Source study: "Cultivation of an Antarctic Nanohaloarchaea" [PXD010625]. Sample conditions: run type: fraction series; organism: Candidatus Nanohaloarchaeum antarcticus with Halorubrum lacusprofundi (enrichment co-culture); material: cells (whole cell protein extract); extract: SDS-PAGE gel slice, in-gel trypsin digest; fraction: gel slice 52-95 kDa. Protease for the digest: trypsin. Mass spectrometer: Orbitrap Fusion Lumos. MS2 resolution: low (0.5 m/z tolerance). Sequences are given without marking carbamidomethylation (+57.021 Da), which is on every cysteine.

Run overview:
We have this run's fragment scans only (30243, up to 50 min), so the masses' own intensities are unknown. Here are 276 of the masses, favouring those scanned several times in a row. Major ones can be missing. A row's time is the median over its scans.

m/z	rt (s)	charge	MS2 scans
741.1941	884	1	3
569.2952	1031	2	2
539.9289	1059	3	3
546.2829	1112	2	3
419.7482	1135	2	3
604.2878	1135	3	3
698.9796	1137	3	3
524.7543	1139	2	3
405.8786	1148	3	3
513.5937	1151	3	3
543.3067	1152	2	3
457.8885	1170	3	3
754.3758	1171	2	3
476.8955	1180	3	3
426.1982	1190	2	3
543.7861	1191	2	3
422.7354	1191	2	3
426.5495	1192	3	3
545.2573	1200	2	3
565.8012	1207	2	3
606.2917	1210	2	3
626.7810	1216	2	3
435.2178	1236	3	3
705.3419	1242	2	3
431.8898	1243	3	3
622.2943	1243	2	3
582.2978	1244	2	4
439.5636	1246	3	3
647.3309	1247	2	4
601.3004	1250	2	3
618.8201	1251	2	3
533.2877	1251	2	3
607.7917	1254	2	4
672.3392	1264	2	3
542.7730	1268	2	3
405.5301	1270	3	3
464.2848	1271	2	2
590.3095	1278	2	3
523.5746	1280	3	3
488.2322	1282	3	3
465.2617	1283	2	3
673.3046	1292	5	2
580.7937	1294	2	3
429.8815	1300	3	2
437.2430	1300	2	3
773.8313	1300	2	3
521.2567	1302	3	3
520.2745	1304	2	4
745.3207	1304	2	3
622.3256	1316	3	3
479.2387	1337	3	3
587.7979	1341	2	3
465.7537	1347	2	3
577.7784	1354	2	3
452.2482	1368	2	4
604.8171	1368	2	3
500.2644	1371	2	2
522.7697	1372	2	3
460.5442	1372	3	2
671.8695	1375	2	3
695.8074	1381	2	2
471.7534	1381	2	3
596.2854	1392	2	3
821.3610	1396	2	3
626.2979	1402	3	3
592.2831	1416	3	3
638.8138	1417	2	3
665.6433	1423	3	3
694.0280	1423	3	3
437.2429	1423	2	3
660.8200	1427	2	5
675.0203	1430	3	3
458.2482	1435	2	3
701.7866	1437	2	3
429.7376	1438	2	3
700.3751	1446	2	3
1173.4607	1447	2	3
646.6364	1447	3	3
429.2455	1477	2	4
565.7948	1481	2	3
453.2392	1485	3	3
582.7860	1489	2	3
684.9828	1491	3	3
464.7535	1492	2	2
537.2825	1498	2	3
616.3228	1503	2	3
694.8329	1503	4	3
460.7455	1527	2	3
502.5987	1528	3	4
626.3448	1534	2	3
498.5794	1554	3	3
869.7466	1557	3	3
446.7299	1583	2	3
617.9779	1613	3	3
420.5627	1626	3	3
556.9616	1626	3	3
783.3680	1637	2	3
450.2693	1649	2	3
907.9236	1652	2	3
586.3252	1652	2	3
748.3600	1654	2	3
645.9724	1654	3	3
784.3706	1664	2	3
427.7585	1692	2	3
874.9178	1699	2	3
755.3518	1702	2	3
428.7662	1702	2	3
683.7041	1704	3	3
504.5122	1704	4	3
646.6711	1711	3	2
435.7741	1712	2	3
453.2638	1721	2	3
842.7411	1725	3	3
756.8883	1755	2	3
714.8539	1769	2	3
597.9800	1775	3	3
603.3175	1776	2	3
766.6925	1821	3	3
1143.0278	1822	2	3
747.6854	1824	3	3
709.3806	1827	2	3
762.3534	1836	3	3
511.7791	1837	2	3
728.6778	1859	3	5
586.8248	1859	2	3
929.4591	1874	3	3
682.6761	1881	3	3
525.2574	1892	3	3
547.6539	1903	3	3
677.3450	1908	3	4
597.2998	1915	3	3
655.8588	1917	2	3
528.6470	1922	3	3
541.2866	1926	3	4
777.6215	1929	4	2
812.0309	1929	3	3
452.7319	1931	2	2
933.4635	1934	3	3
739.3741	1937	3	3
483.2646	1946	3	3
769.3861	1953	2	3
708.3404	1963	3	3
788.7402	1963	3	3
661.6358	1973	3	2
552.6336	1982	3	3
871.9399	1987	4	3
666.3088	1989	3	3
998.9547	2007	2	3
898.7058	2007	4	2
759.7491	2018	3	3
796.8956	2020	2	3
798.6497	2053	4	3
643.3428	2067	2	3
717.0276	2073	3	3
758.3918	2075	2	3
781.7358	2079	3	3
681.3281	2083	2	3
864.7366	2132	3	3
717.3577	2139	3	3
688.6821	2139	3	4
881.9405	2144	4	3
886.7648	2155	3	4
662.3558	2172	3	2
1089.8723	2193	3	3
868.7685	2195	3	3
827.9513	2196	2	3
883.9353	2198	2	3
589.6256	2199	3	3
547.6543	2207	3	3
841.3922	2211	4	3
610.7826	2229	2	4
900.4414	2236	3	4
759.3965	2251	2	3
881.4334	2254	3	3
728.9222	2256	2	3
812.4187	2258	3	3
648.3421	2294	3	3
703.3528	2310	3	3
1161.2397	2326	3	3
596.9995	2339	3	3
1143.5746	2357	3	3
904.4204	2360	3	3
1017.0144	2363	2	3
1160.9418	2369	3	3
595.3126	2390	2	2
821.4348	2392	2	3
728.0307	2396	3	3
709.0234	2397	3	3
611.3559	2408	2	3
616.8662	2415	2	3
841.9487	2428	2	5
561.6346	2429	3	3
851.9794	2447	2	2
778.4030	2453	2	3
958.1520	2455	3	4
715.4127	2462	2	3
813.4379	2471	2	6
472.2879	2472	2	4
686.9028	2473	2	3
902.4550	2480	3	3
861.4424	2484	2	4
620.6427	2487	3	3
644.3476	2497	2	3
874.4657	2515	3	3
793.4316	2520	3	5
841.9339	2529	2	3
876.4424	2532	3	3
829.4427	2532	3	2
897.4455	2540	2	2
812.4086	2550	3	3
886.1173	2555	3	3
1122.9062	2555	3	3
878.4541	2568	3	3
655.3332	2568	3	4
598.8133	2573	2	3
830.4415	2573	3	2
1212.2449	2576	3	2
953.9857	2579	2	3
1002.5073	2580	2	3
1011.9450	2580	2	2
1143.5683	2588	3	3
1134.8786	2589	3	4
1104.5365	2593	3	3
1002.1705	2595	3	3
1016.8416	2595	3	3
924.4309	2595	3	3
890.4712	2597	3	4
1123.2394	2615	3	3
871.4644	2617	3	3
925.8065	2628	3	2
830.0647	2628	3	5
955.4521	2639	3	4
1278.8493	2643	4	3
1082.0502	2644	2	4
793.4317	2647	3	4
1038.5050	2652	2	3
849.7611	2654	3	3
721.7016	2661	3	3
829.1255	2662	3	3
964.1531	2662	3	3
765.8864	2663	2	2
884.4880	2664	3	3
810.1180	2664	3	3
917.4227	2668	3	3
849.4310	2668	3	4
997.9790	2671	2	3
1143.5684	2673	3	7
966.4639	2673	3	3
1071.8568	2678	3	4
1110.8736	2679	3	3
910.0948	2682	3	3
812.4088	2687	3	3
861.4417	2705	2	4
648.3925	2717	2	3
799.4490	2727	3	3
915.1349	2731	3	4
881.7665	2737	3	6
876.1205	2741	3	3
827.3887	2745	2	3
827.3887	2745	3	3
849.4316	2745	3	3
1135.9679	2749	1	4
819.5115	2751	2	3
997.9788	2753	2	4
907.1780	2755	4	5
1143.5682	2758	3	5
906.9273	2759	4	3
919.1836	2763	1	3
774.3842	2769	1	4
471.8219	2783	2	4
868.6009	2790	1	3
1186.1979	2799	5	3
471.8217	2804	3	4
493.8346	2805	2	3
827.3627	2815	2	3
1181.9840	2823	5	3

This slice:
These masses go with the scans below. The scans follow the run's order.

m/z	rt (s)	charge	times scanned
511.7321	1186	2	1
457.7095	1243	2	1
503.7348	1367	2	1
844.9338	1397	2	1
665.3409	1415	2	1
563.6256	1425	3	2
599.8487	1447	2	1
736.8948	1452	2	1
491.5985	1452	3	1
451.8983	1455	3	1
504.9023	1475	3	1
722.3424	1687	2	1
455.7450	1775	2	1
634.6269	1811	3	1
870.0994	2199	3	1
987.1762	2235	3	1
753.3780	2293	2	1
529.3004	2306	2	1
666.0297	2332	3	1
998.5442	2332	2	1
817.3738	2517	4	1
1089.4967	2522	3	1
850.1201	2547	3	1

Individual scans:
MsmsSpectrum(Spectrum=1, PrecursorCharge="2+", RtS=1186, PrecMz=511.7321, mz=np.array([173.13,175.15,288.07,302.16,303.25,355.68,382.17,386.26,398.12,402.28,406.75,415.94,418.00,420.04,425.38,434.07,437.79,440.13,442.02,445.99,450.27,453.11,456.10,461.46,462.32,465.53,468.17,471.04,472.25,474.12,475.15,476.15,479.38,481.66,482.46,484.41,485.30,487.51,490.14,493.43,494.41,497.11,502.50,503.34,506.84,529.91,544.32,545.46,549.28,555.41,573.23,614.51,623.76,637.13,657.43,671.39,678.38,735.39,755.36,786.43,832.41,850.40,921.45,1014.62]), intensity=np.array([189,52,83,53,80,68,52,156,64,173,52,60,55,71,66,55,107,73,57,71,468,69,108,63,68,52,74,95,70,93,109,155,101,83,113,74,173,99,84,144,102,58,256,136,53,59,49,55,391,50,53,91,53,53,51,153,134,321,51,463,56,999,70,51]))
Fragment matches:
b2 173.13
y1 175.15
b3 288.07
y4 450.27
b5 474.12
y5 549.28
b6-H2O 555.41
b6 573.23
y6 678.38
y7 735.39
y8-H2O 832.41
y8 850.40
y9 921.45
Peptide call: TADGEVGAM(ox)R (99%)

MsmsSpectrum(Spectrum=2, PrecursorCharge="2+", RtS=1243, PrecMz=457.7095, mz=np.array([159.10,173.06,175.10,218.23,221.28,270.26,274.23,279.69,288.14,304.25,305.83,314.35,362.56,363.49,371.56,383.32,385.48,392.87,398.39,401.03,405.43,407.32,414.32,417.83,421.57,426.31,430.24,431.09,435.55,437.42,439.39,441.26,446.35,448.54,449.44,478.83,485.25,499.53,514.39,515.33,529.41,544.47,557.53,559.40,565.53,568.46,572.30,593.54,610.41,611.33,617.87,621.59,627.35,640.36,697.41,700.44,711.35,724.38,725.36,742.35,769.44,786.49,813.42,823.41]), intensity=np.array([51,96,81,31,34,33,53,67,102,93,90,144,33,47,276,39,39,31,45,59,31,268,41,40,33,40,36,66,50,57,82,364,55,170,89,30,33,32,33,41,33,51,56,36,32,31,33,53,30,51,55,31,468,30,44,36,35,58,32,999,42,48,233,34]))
Fragment matches:
imm W 159.10
b2 173.06
y1 175.10
b3 288.14
y2 304.25
y4(2+) 314.35
y5(2+) 371.56
y6(2+) 407.32
y3 441.26
p-H2O(2+) 448.54
b5 611.33
y4 627.35
y5-H2O 724.38
y5 742.35
y6 813.42
Peptide call: TADWHER (99%)

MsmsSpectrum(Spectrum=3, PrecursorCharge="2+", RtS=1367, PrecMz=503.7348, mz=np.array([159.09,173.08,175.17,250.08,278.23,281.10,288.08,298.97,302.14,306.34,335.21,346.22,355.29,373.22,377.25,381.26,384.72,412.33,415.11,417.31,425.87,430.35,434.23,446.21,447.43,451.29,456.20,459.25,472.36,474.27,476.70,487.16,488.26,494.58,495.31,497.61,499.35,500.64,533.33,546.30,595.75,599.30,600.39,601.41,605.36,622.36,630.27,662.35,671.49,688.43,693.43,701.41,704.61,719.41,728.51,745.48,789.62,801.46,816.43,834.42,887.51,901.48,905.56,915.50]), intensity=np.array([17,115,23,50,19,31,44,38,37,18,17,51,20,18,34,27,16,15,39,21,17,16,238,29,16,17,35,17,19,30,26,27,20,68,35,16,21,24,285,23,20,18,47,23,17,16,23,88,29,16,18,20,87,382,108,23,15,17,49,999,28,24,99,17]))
Compared with scan 1, the neutral mass is about 15.99 Da lighter. Shared peaks include scan 1's b2, b3, b5 and y1. Shifted by that mass: that scan's y4 to 434.23, y5 to 533.33, y6 to 662.35, y7 to 719.41, y8 to 834.42.
Fragment matches:
b2 173.08
y1 175.17
b3 288.08
y3 377.25
y4-NH3 417.31
y4 434.23
a5 446.21
b5-H2O 456.20
b5 474.27
y5 533.33
b7 630.27
y6 662.35
y7 719.41
y8-H2O 816.43
y8 834.42
y9-H2O 887.51
y9 905.56
Peptide call: TADGEVGAMR (99%)

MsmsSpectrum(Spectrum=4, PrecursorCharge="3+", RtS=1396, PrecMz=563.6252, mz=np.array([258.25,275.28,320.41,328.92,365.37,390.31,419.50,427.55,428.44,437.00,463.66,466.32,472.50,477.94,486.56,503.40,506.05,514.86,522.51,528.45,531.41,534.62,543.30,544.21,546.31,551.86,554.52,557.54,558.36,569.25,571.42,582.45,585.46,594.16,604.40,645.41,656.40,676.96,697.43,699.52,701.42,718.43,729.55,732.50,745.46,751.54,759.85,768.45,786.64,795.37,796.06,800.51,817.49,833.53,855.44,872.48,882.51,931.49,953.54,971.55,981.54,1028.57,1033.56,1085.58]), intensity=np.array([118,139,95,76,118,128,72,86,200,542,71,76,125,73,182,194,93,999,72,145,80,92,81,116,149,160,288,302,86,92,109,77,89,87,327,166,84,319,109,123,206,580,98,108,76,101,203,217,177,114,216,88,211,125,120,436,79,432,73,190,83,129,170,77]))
Fragment matches:
y2 275.28
b5(2+) 328.92
b3 365.37
y3 390.31
b7(2+) 437.00
b8(2+) 486.56
y4 503.40
b4 528.45
b9(2+) 543.30
p-H2O(3+) 557.54
b10(2+) 594.16
y5 604.40
b5 656.40
y6-NH3 701.42
y6 718.43
y7-NH3 800.51
y7 817.49
b7 872.48
b8-H2O 953.54
b8 971.55
y9 1033.56
b9 1085.58
Peptide call: KVHYQTDVNTLDQK (99%)

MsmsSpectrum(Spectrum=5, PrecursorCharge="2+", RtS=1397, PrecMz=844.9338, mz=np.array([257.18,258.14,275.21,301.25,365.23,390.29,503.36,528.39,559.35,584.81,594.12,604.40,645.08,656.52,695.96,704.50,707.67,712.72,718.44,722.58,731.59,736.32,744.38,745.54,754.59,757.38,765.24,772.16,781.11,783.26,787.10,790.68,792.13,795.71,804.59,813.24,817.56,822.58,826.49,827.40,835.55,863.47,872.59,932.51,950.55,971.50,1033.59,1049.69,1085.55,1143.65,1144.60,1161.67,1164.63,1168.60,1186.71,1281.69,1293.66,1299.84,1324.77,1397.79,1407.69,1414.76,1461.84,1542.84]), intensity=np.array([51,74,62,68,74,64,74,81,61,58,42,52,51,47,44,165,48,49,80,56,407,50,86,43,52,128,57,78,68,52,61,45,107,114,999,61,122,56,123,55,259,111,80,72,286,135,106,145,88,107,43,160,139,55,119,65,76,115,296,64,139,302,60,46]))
Same neutral mass as scan 4, in a different charge state and at about the same time. Shared peaks include that scan's b9, y2, y3, y4, y5, y6, y7 and y9.
Fragment matches:
y2-H2O 257.18
y2-NH3 258.14
y2 275.21
b3 365.23
y3 390.29
y4 503.36
b4 528.39
y5 604.40
b5 656.52
y6 718.44
y12(2+) 731.59
b6 757.38
y13(2+) 781.11
y7 817.56
b7 872.59
y8 932.51
b8 971.50
y9 1033.59
b9 1085.55
y10-H2O 1143.65
y10 1161.67
b10-H2O 1168.60
b10 1186.71
b11-H2O 1281.69
b11 1299.84
y11 1324.77
b12-NH3 1397.79
b12 1414.76
y12 1461.84
Peptide call: KVHYQTDVNTLDQK (99%)

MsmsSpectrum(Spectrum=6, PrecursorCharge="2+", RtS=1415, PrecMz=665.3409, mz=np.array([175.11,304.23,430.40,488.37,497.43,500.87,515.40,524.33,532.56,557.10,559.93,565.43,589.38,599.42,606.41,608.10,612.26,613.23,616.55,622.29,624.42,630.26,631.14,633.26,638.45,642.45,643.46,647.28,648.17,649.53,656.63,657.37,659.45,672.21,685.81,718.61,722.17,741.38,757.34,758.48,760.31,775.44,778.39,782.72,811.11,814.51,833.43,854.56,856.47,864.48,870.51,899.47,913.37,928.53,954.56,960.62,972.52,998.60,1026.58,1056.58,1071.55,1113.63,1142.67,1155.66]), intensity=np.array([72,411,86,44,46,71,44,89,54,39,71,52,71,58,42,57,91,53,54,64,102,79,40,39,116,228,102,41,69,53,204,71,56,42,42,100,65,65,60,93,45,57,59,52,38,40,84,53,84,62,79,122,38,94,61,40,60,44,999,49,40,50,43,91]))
Fragment matches:
y1 175.11
y2 304.23
b5 497.43
y5 589.38
b6 612.26
p-H2O(2+) 656.63
b7 741.38
y7 833.43
b8 854.56
y8-NH3 972.52
a10 998.60
b10 1026.58
y9-NH3 1071.55
y10-NH3 1142.67
b11 1155.66
Peptide call: VAAVRDEIGDER (99%)

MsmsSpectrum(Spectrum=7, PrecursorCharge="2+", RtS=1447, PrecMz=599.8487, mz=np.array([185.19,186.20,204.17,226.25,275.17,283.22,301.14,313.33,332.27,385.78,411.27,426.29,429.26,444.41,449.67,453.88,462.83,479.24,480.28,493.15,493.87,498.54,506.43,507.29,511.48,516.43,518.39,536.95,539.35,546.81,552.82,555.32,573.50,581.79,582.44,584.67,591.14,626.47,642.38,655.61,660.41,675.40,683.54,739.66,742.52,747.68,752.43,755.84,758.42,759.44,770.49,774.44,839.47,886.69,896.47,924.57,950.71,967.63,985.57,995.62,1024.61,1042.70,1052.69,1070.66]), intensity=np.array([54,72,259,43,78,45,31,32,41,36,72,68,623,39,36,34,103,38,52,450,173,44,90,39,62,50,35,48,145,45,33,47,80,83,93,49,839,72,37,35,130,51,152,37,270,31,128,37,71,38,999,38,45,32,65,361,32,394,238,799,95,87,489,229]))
Fragment matches:
y2 204.17
y3 275.17
b3 313.33
y4 332.27
y5-H2O 411.27
b4 426.29
y5 429.26
b10(2+) 462.83
y11(2+) 493.15
a5 511.48
y6 516.43
b5 539.35
y7-H2O 555.32
y7 573.50
p-H2O(2+) 591.14
b6 626.47
y8-H2O 642.38
y8 660.41
b7 683.54
a8 742.52
b8-H2O 752.43
b8 770.49
b10 924.57
a11 or y11-H2O 967.63
y11 985.57
b11 995.62
y12-H2O or a12 1024.61
y12 1042.70
b12 1052.69
Peptide call: RGVLISGSPGAGK (99%)

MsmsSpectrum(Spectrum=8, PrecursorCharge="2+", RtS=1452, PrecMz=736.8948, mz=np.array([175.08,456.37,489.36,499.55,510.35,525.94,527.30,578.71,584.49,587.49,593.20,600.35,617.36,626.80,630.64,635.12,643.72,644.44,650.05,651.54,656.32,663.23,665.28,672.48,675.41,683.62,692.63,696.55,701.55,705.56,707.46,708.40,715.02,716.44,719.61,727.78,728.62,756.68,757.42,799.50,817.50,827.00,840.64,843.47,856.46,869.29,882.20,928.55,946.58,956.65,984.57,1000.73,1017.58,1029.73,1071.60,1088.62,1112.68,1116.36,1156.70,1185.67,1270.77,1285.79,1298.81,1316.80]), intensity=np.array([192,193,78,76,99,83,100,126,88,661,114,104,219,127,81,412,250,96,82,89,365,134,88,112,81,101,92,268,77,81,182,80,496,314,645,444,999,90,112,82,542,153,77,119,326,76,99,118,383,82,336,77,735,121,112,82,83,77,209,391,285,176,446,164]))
Fragment matches:
y1 175.08
b4 456.37
y4 489.36
b5-NH3 510.35
b5 527.30
y10(2+) 587.49
y5-NH3 600.35
y5 617.36
b12(2+) 650.05
b6 656.32
y6 716.44
p-H2O(2+) 727.78
b7 757.42
y7-H2O 799.50
y7 817.50
b8 856.46
y8-H2O 928.55
y8 946.58
b9 984.57
y9-NH3 1000.73
y9 1017.58
b10 1071.60
y10-NH3 1156.70
b11 1185.67
b12 1298.81
Peptide call: GIERAETVQSNLR (99%)

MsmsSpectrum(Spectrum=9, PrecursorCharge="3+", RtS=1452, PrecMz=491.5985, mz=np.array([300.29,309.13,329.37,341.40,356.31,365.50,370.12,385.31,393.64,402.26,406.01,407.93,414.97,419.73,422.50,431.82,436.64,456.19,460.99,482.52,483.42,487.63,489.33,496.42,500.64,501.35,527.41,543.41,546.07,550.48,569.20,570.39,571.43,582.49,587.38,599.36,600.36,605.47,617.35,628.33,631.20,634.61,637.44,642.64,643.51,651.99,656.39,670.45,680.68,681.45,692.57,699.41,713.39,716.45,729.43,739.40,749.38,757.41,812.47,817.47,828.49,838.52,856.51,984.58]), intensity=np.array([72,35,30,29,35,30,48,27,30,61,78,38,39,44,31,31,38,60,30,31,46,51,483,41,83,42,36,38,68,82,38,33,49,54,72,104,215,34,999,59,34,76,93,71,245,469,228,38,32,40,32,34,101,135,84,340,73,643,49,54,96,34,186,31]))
Same neutral mass as scan 8, in a different charge state and at about the same time. Shared peaks include scan 8's b7, b8, b9, y4, y5, y6, y7 and y10(2+).
Fragment matches:
b3 300.29
y3-NH3 385.31
y3 402.26
y4 489.33
y10(2+) 587.38
y5-H2O 599.36
y5-NH3 600.36
y5 617.35
y11(2+) 651.99
b6 656.39
y6 716.45
a7 729.43
b7-H2O 739.40
b7 757.41
y7 817.47
a8 828.49
b8-H2O 838.52
b8 856.51
b9 984.58
Peptide call: GIERAETVQSNLR (99%)

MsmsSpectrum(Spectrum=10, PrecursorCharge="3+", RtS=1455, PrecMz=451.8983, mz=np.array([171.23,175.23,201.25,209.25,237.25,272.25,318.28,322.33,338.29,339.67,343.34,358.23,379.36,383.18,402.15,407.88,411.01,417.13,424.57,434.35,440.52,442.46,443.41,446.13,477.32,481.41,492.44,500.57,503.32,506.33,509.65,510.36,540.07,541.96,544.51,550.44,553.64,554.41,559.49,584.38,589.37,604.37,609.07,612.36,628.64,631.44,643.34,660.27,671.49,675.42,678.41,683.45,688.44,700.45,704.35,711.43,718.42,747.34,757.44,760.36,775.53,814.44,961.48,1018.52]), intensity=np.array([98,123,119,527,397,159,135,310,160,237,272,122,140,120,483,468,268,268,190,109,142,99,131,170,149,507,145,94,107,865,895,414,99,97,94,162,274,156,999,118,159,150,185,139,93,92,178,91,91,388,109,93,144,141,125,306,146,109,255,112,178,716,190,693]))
Fragment matches:
y1 175.23
a2 209.25
b2 237.25
y2 272.25
b3-H2O 318.28
y5(2+) 322.33
y3 343.34
y7(2+) 379.36
y8(2+) 407.88
p-H2O(3+) 446.13
y9(2+) 481.41
y4 506.33
y10(2+) 509.65
b11(2+) 541.96
y11(2+) 559.49
y12(2+) 609.07
y5 643.34
y6 700.45
b8 711.43
y7 757.44
y8 814.44
y9 961.48
y10 1018.52
Peptide call: HVVGFGGGHYAPR (99%)

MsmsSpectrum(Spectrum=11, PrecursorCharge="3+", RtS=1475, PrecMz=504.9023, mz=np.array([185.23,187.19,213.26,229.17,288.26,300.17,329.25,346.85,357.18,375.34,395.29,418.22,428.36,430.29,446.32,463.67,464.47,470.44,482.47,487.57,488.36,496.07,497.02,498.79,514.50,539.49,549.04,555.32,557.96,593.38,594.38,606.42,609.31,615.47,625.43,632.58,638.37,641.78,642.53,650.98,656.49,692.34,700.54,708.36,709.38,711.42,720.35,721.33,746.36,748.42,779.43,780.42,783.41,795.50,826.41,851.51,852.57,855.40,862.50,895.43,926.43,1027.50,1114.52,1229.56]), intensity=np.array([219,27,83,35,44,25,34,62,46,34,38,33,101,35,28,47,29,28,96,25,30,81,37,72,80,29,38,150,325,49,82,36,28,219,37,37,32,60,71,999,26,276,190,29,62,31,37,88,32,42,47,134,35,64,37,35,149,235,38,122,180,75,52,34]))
Fragment matches:
a2 185.23
b2 213.26
y3 395.29
y6(2+) 428.36
y7(2+) 463.67
y8(2+) 514.50
y4 555.32
y9(2+) 557.96
y10(2+) 615.47
y11(2+) 650.98
y5 692.34
y12(2+) 700.54
y6 855.40
y7 926.43
y8 1027.50
y9 1114.52
y10 1229.56
Peptide call: LVADSTAYHCYGR (99%)

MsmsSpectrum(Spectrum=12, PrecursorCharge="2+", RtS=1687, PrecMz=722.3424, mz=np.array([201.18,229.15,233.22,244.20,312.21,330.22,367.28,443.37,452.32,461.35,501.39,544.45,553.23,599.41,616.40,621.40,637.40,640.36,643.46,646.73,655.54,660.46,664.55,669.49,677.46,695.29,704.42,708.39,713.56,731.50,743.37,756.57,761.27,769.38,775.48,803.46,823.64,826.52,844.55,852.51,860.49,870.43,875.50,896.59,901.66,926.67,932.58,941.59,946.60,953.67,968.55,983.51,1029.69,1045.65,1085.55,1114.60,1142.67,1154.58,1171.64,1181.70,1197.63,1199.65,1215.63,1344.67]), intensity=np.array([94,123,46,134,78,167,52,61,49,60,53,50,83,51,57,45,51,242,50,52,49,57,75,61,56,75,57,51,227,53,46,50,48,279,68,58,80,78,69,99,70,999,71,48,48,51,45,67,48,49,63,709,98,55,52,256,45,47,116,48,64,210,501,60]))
Fragment matches:
a2 201.18
b2 229.15
b3-H2O 312.21
b3 330.22
y4 452.32
b4 461.35
y5 553.23
y6 640.36
p-H2O(2+) 713.56
y7 769.38
y8-H2O 852.51
y8 870.43
y9 983.51
y10 1114.60
y11-H2O 1197.63
y11 1215.63
y12 1344.67
Peptide call: VETMITESTYGGR (99%)

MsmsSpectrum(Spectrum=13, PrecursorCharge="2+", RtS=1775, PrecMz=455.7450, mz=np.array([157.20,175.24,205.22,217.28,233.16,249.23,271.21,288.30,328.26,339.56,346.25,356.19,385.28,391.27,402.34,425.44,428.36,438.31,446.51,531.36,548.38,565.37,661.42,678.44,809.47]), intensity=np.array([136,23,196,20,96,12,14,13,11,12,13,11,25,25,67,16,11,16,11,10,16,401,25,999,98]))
Fragment matches:
y1-H2O 157.20
y1 175.24
a2 205.22
b2 233.16
y2 288.30
b3-H2O 328.26
b3 346.25
y3-NH3 385.28
y3 402.34
y4 565.37
y5-NH3 661.42
y5 678.44
y6 809.47
Peptide call: TMLYNIR (99%)

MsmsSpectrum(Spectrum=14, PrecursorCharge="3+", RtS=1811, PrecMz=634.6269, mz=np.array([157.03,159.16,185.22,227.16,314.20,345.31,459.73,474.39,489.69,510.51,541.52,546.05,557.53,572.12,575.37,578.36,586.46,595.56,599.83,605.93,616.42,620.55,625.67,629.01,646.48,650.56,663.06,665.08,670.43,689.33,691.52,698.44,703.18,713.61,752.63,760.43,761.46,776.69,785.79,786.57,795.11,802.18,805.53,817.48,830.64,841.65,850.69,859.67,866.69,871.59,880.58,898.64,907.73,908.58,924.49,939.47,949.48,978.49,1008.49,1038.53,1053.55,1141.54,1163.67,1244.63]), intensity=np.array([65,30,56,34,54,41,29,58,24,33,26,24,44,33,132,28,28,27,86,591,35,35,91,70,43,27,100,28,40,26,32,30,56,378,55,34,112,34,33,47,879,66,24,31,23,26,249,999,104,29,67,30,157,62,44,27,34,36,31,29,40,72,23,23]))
Fragment matches:
imm W 159.16
b2 185.22
b3 314.20
y3 345.31
y4 474.39
y5 575.37
b5 578.36
y14-H2O(3+) 599.83
y10(2+) 663.06
y11(2+) 713.61
y6 761.46
y12(2+) 795.11
y13-H2O(2+) 850.69
y13(2+) 859.67
y14(2+) 907.73
y7 924.49
b8 978.49
y8 1053.55
b9 1141.54
Peptide call: SPEYTDREYWTEVAR (99%)

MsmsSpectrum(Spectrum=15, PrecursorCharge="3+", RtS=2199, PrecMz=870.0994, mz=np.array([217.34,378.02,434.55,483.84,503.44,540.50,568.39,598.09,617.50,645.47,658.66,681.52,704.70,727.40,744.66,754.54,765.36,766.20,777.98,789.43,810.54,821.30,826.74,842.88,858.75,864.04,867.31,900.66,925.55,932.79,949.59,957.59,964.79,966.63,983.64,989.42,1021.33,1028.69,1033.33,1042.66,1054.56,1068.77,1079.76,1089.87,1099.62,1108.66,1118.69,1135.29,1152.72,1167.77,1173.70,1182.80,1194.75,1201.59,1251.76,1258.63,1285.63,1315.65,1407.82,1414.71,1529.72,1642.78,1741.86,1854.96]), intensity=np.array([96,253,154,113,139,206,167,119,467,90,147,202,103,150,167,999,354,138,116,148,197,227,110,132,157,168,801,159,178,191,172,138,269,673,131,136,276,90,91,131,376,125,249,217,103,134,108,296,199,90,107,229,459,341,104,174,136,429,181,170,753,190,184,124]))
Fragment matches:
y7(2+) 378.02
y5 503.44
b5 568.39
y6 617.50
b12(2+) 658.66
b6 681.52
y14(2+) 704.70
y7 754.54
y21(3+) 765.36
y15(2+) 777.98
b7 810.54
y23(3+) 826.74
y16(2+) 842.88
b8 925.55
y18(2+) 964.79
y19(2+) 1021.33
b9 1054.56
y20(2+) 1089.87
b21-H2O(2+) 1108.66
y22-H2O(2+) or a10 1173.70
y22(2+) 1182.80
b10 1201.59
b11 1258.63
b12 1315.65
y14 1407.82
b17 1854.96
Peptide call: MIADHLEDEFGGIDIVVHNAGVTR (95%)

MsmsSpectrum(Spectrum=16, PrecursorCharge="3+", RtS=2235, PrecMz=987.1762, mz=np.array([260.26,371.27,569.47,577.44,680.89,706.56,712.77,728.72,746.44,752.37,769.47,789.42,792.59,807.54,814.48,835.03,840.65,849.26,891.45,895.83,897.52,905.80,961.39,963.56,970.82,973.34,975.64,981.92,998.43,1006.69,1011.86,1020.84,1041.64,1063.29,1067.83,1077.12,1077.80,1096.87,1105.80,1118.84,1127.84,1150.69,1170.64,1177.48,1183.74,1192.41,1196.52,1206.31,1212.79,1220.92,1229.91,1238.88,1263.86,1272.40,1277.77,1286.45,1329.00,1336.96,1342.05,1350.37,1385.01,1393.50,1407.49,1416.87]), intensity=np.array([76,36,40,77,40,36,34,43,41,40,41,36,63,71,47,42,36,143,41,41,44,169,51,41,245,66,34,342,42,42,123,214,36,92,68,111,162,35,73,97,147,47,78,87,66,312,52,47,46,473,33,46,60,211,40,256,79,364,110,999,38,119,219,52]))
Fragment matches:
y2 260.26
y3-H2O 371.27
b5 569.47
y5 577.44
y6 706.56
b13(2+) 728.72
b7 769.47
b14(2+) 792.59
y7 807.54
b15(2+) 849.26
y15(2+) 895.83
b16(2+) 905.80
b18-H2O(2+) 1011.86
b18(2+) 1020.84
b10 1041.64
b19(2+) 1077.12
b20-H2O(2+) 1118.84
b20(2+) 1127.84
y10 1150.69
b11 1170.64
b21(2+) 1192.41
b22(2+) 1220.92
y11 1263.86
b23(2+) 1286.45
b24(2+) 1350.37
y25-H2O(2+) 1393.50
b25(2+) 1407.49
Peptide call: RAVLEAENSAEREQLLETLTEGMEIK (99%)

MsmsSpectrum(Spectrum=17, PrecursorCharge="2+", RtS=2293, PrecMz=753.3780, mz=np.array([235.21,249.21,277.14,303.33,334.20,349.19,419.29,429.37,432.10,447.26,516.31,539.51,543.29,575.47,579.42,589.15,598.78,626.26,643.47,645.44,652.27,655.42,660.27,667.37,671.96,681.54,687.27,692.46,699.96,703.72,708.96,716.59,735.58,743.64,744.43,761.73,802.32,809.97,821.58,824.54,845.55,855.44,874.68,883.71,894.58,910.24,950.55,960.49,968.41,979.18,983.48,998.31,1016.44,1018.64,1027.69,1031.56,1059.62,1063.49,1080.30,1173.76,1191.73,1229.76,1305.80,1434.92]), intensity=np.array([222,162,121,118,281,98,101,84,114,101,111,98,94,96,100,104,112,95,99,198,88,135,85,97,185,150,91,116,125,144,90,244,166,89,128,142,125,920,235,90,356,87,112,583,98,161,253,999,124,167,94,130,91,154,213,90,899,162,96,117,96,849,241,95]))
Fragment matches:
a2 249.21
b2 277.14
b3 334.20
a4 419.29
b4-H2O 429.37
b4 447.26
y4 516.31
b6-H2O 643.47
y5 645.44
y6 716.59
p-H2O(2+) 744.43
y7 845.55
y8 960.49
y9 1059.62
y11 1229.76
Peptide call: FEGLVDEAEEVLR (98%)

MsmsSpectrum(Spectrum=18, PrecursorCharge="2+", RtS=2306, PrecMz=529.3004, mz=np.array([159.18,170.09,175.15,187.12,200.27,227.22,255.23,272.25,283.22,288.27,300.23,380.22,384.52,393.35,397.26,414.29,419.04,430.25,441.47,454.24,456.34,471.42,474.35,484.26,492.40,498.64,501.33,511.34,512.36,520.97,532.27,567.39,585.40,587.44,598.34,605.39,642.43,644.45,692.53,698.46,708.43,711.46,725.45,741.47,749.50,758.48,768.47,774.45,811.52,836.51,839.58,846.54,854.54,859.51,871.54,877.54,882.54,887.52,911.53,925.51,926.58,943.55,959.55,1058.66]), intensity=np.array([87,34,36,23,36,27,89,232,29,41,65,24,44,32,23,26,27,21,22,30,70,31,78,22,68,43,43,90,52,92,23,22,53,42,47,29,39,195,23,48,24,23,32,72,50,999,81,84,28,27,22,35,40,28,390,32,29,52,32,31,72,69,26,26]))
Fragment matches:
y1 175.15
a2 272.25
y2 288.27
b2 300.23
b3-NH3 397.26
b3 414.29
b4-NH3 454.24
y3-H2O 456.34
b4 471.42
y3 474.35
b5-NH3 567.39
y4 587.44
y5 644.45
y6-NH3 741.47
y6 758.48
y7-NH3 854.54
y7 871.54
Peptide call: WLNGLWIR (99%)

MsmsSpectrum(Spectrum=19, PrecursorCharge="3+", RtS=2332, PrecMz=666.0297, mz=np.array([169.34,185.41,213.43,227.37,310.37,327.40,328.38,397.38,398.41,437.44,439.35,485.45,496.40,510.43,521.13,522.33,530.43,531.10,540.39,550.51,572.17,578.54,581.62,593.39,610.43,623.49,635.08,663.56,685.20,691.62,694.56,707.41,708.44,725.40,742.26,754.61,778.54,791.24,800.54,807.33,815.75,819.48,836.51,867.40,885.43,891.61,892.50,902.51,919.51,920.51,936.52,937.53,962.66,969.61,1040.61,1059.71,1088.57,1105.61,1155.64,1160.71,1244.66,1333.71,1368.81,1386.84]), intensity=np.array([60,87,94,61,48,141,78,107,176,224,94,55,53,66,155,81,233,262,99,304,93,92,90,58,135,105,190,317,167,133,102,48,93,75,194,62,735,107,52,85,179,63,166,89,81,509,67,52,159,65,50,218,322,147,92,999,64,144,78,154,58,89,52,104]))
Fragment matches:
b3-NH3 310.37
b3 327.40
b4 398.41
y3 437.44
y9(2+) 530.43
y4 550.51
y10-H2O(2+) 572.17
b6-NH3 593.39
b6 610.43
y5 663.56
y12-H2O(2+) 685.20
b7 707.41
y6 778.54
y14-H2O(2+) 791.24
b8-NH3 819.48
b8 836.51
y7 891.61
b17-H2O(2+) 902.51
b9-H2O 919.51
b9 937.53
y8 962.66
y9 1059.71
b11-NH3 1088.57
b11 1105.61
y10 1160.71
b13 1333.71
y12-H2O 1368.81
y12 1386.84
Peptide call: VLNAPDPETPAIDLIYVR (99%)

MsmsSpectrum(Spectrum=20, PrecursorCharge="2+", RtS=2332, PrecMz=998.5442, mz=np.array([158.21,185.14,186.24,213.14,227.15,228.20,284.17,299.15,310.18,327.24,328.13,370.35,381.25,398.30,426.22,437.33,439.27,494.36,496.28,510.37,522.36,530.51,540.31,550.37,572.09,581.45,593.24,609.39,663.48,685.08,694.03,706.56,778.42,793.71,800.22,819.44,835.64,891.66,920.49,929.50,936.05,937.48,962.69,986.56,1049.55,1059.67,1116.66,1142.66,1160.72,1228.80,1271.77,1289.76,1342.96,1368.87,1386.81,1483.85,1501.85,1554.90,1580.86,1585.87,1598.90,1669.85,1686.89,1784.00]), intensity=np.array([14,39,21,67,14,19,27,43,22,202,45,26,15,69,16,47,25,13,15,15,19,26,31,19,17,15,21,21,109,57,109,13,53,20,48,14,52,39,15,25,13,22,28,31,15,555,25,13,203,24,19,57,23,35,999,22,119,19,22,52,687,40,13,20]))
Same neutral mass as scan 19, in a different charge state and at about the same time. The peaks in common include scan 19's y5, y6, y7, y8, y9, y9(2+), y10 and y12.
Fragment matches:
a2 185.14
b2 213.14
a3 299.15
b3-NH3 310.18
b3 327.24
a4 370.35
b4-NH3 381.25
b4 398.30
y3 437.33
y9(2+) 530.51
y4 550.37
b6-NH3 593.24
y5 663.48
y12-H2O(2+) 685.08
y12(2+) 694.03
y6 778.42
y14(2+) 800.22
b8-NH3 819.44
y15(2+) 835.64
y7 891.66
b9-NH3 920.49
b9 937.48
y8 962.69
y9 1059.67
y10-H2O 1142.66
y10 1160.72
y11-H2O 1271.77
y11 1289.76
y12-H2O 1368.87
y12 1386.81
y13-H2O 1483.85
y13 1501.85
y14-H2O 1580.86
y14 1598.90
y15 1669.85
y16 1784.00
Peptide call: VLNAPDPETPAIDLIYVR (99%)

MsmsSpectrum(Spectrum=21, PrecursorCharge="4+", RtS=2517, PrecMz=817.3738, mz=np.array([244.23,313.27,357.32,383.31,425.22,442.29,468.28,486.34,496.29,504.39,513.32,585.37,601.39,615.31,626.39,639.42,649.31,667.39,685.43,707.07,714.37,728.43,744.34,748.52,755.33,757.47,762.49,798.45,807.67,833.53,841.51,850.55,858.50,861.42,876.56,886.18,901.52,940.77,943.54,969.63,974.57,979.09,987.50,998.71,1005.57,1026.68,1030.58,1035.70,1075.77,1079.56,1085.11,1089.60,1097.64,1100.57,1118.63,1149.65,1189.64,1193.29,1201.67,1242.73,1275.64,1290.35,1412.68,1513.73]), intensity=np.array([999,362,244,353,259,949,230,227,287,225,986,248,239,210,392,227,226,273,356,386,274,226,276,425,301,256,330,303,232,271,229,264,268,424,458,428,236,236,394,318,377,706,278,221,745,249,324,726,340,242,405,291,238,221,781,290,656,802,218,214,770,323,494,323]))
Fragment matches:
y3 383.31
y5 585.37
b6-H2O 667.39
b6 685.43
y12(2+) 707.07
y6 714.37
b14(2+) 748.52
y13(2+) 757.47
y14-H2O(2+) 841.51
y14(2+) 850.55
y7 861.42
y15(2+) 886.18
y16(2+) 943.54
y8 974.57
y17(2+) 979.09
y18-H2O(2+) 1026.68
y18(2+) 1035.70
b10-H2O 1079.56
y19(2+) 1085.11
y9 1089.60
b10 1097.64
y20(2+) 1149.65
y21(2+) 1193.29
y10-NH3 1201.67
y22(2+) 1242.73
y11 1275.64
y12 1412.68
y13 1513.73
Peptide call: YATEGYPVSEVIADAWTHGEDLFESDHAR with an M+1 precursor (99%)

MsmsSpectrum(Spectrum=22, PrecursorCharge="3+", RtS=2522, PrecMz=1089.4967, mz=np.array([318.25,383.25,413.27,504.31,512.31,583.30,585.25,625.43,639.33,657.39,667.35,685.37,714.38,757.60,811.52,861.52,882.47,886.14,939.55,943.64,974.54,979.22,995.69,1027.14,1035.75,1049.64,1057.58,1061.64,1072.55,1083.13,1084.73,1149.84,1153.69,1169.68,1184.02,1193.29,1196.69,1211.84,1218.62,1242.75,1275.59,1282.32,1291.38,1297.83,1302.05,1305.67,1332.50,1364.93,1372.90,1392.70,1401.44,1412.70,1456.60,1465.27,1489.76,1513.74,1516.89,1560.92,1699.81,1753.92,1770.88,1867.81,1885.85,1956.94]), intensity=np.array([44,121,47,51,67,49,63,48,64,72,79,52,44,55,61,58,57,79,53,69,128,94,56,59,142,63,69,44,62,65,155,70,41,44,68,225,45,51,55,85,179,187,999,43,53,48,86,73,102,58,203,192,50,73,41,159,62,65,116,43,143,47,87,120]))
Fragment matches:
b3-H2O 318.25
y3 383.25
b5-H2O 504.31
y5 585.25
a6 657.39
b6-H2O 667.35
b6 685.37
y6 714.38
y13(2+) 757.60
y7 861.52
y15(2+) 886.14
y16(2+) 943.64
y8 974.54
y17(2+) 979.22
y18(2+) 1035.75
y9-NH3 1072.55
y20(2+) 1149.84
y21(2+) 1193.29
b11 1196.69
y10 1218.62
y22(2+) 1242.75
y11 1275.59
y23-H2O(2+) 1282.32
y23(2+) 1291.38
b24-H2O(2+) 1332.50
y24(2+) 1372.90
y25(2+) 1401.44
y12 1412.70
y13 1513.74
y14 1699.81
y15 1770.88
y16-H2O 1867.81
y16 1885.85
y17 1956.94
Peptide call: YATEGYPVSEVIADAWTHGEDLFESDHAR with an M+1 precursor (99%)

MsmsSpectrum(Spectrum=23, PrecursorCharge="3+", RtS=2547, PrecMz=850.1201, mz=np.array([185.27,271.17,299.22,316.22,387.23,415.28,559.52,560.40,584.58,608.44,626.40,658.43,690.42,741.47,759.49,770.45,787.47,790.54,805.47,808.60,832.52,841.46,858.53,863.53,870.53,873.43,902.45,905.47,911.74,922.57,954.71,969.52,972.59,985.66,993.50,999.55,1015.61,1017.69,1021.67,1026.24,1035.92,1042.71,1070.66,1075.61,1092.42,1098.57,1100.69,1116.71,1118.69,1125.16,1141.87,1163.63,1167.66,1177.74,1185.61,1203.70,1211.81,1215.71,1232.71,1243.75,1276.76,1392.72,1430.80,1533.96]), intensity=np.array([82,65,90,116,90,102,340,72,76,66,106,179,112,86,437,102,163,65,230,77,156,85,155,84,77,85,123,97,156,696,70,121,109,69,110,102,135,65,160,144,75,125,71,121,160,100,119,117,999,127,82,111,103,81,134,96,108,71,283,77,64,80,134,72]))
Fragment matches:
b2 185.27
b3 316.22
b4 415.28
y5 559.52
y5 iso1 560.40
y6 658.43
b6 690.42
y7-H2O 741.47
y7 759.49
b7-H2O 787.47
b7 805.47
y16-H2O(2+) 863.53
b8 902.45
y8-NH3 905.47
y8 922.57
b9 1015.61
y9 1021.67
b10-H2O 1098.57
y10-H2O 1100.69
b10 1116.71
y10 1118.69
b11 1203.70
y11-NH3 1215.71
y11 1232.71
b13 1430.80
y14 1533.96
Peptide call: IAMVFQDPLTSLNPVYTVGNQIK (99%)

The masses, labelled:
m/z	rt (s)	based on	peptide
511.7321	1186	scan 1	TADGEVGAM(ox)R
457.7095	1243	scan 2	TADWHER
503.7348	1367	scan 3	TADGEVGAMR
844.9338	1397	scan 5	KVHYQTDVNTLDQK
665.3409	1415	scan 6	VAAVRDEIGDER
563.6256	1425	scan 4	KVHYQTDVNTLDQK
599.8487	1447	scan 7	RGVLISGSPGAGK
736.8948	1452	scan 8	GIERAETVQSNLR
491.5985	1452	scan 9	GIERAETVQSNLR
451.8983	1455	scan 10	HVVGFGGGHYAPR
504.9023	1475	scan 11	LVADSTAYHCYGR
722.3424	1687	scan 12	VETMITESTYGGR
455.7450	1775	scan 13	TMLYNIR
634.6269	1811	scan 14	SPEYTDREYWTEVAR
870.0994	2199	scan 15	MIADHLEDEFGGIDIVVHNAGVTR
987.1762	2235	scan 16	RAVLEAENSAEREQLLETLTEGMEIK
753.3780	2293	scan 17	FEGLVDEAEEVLR
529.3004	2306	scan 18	WLNGLWIR
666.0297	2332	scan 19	VLNAPDPETPAIDLIYVR
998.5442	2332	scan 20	VLNAPDPETPAIDLIYVR
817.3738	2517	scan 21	YATEGYPVSEVIADAWTHGEDLFESDHAR with an M+1 precursor
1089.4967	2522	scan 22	YATEGYPVSEVIADAWTHGEDLFESDHAR with an M+1 precursor
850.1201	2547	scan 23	IAMVFQDPLTSLNPVYTVGNQIK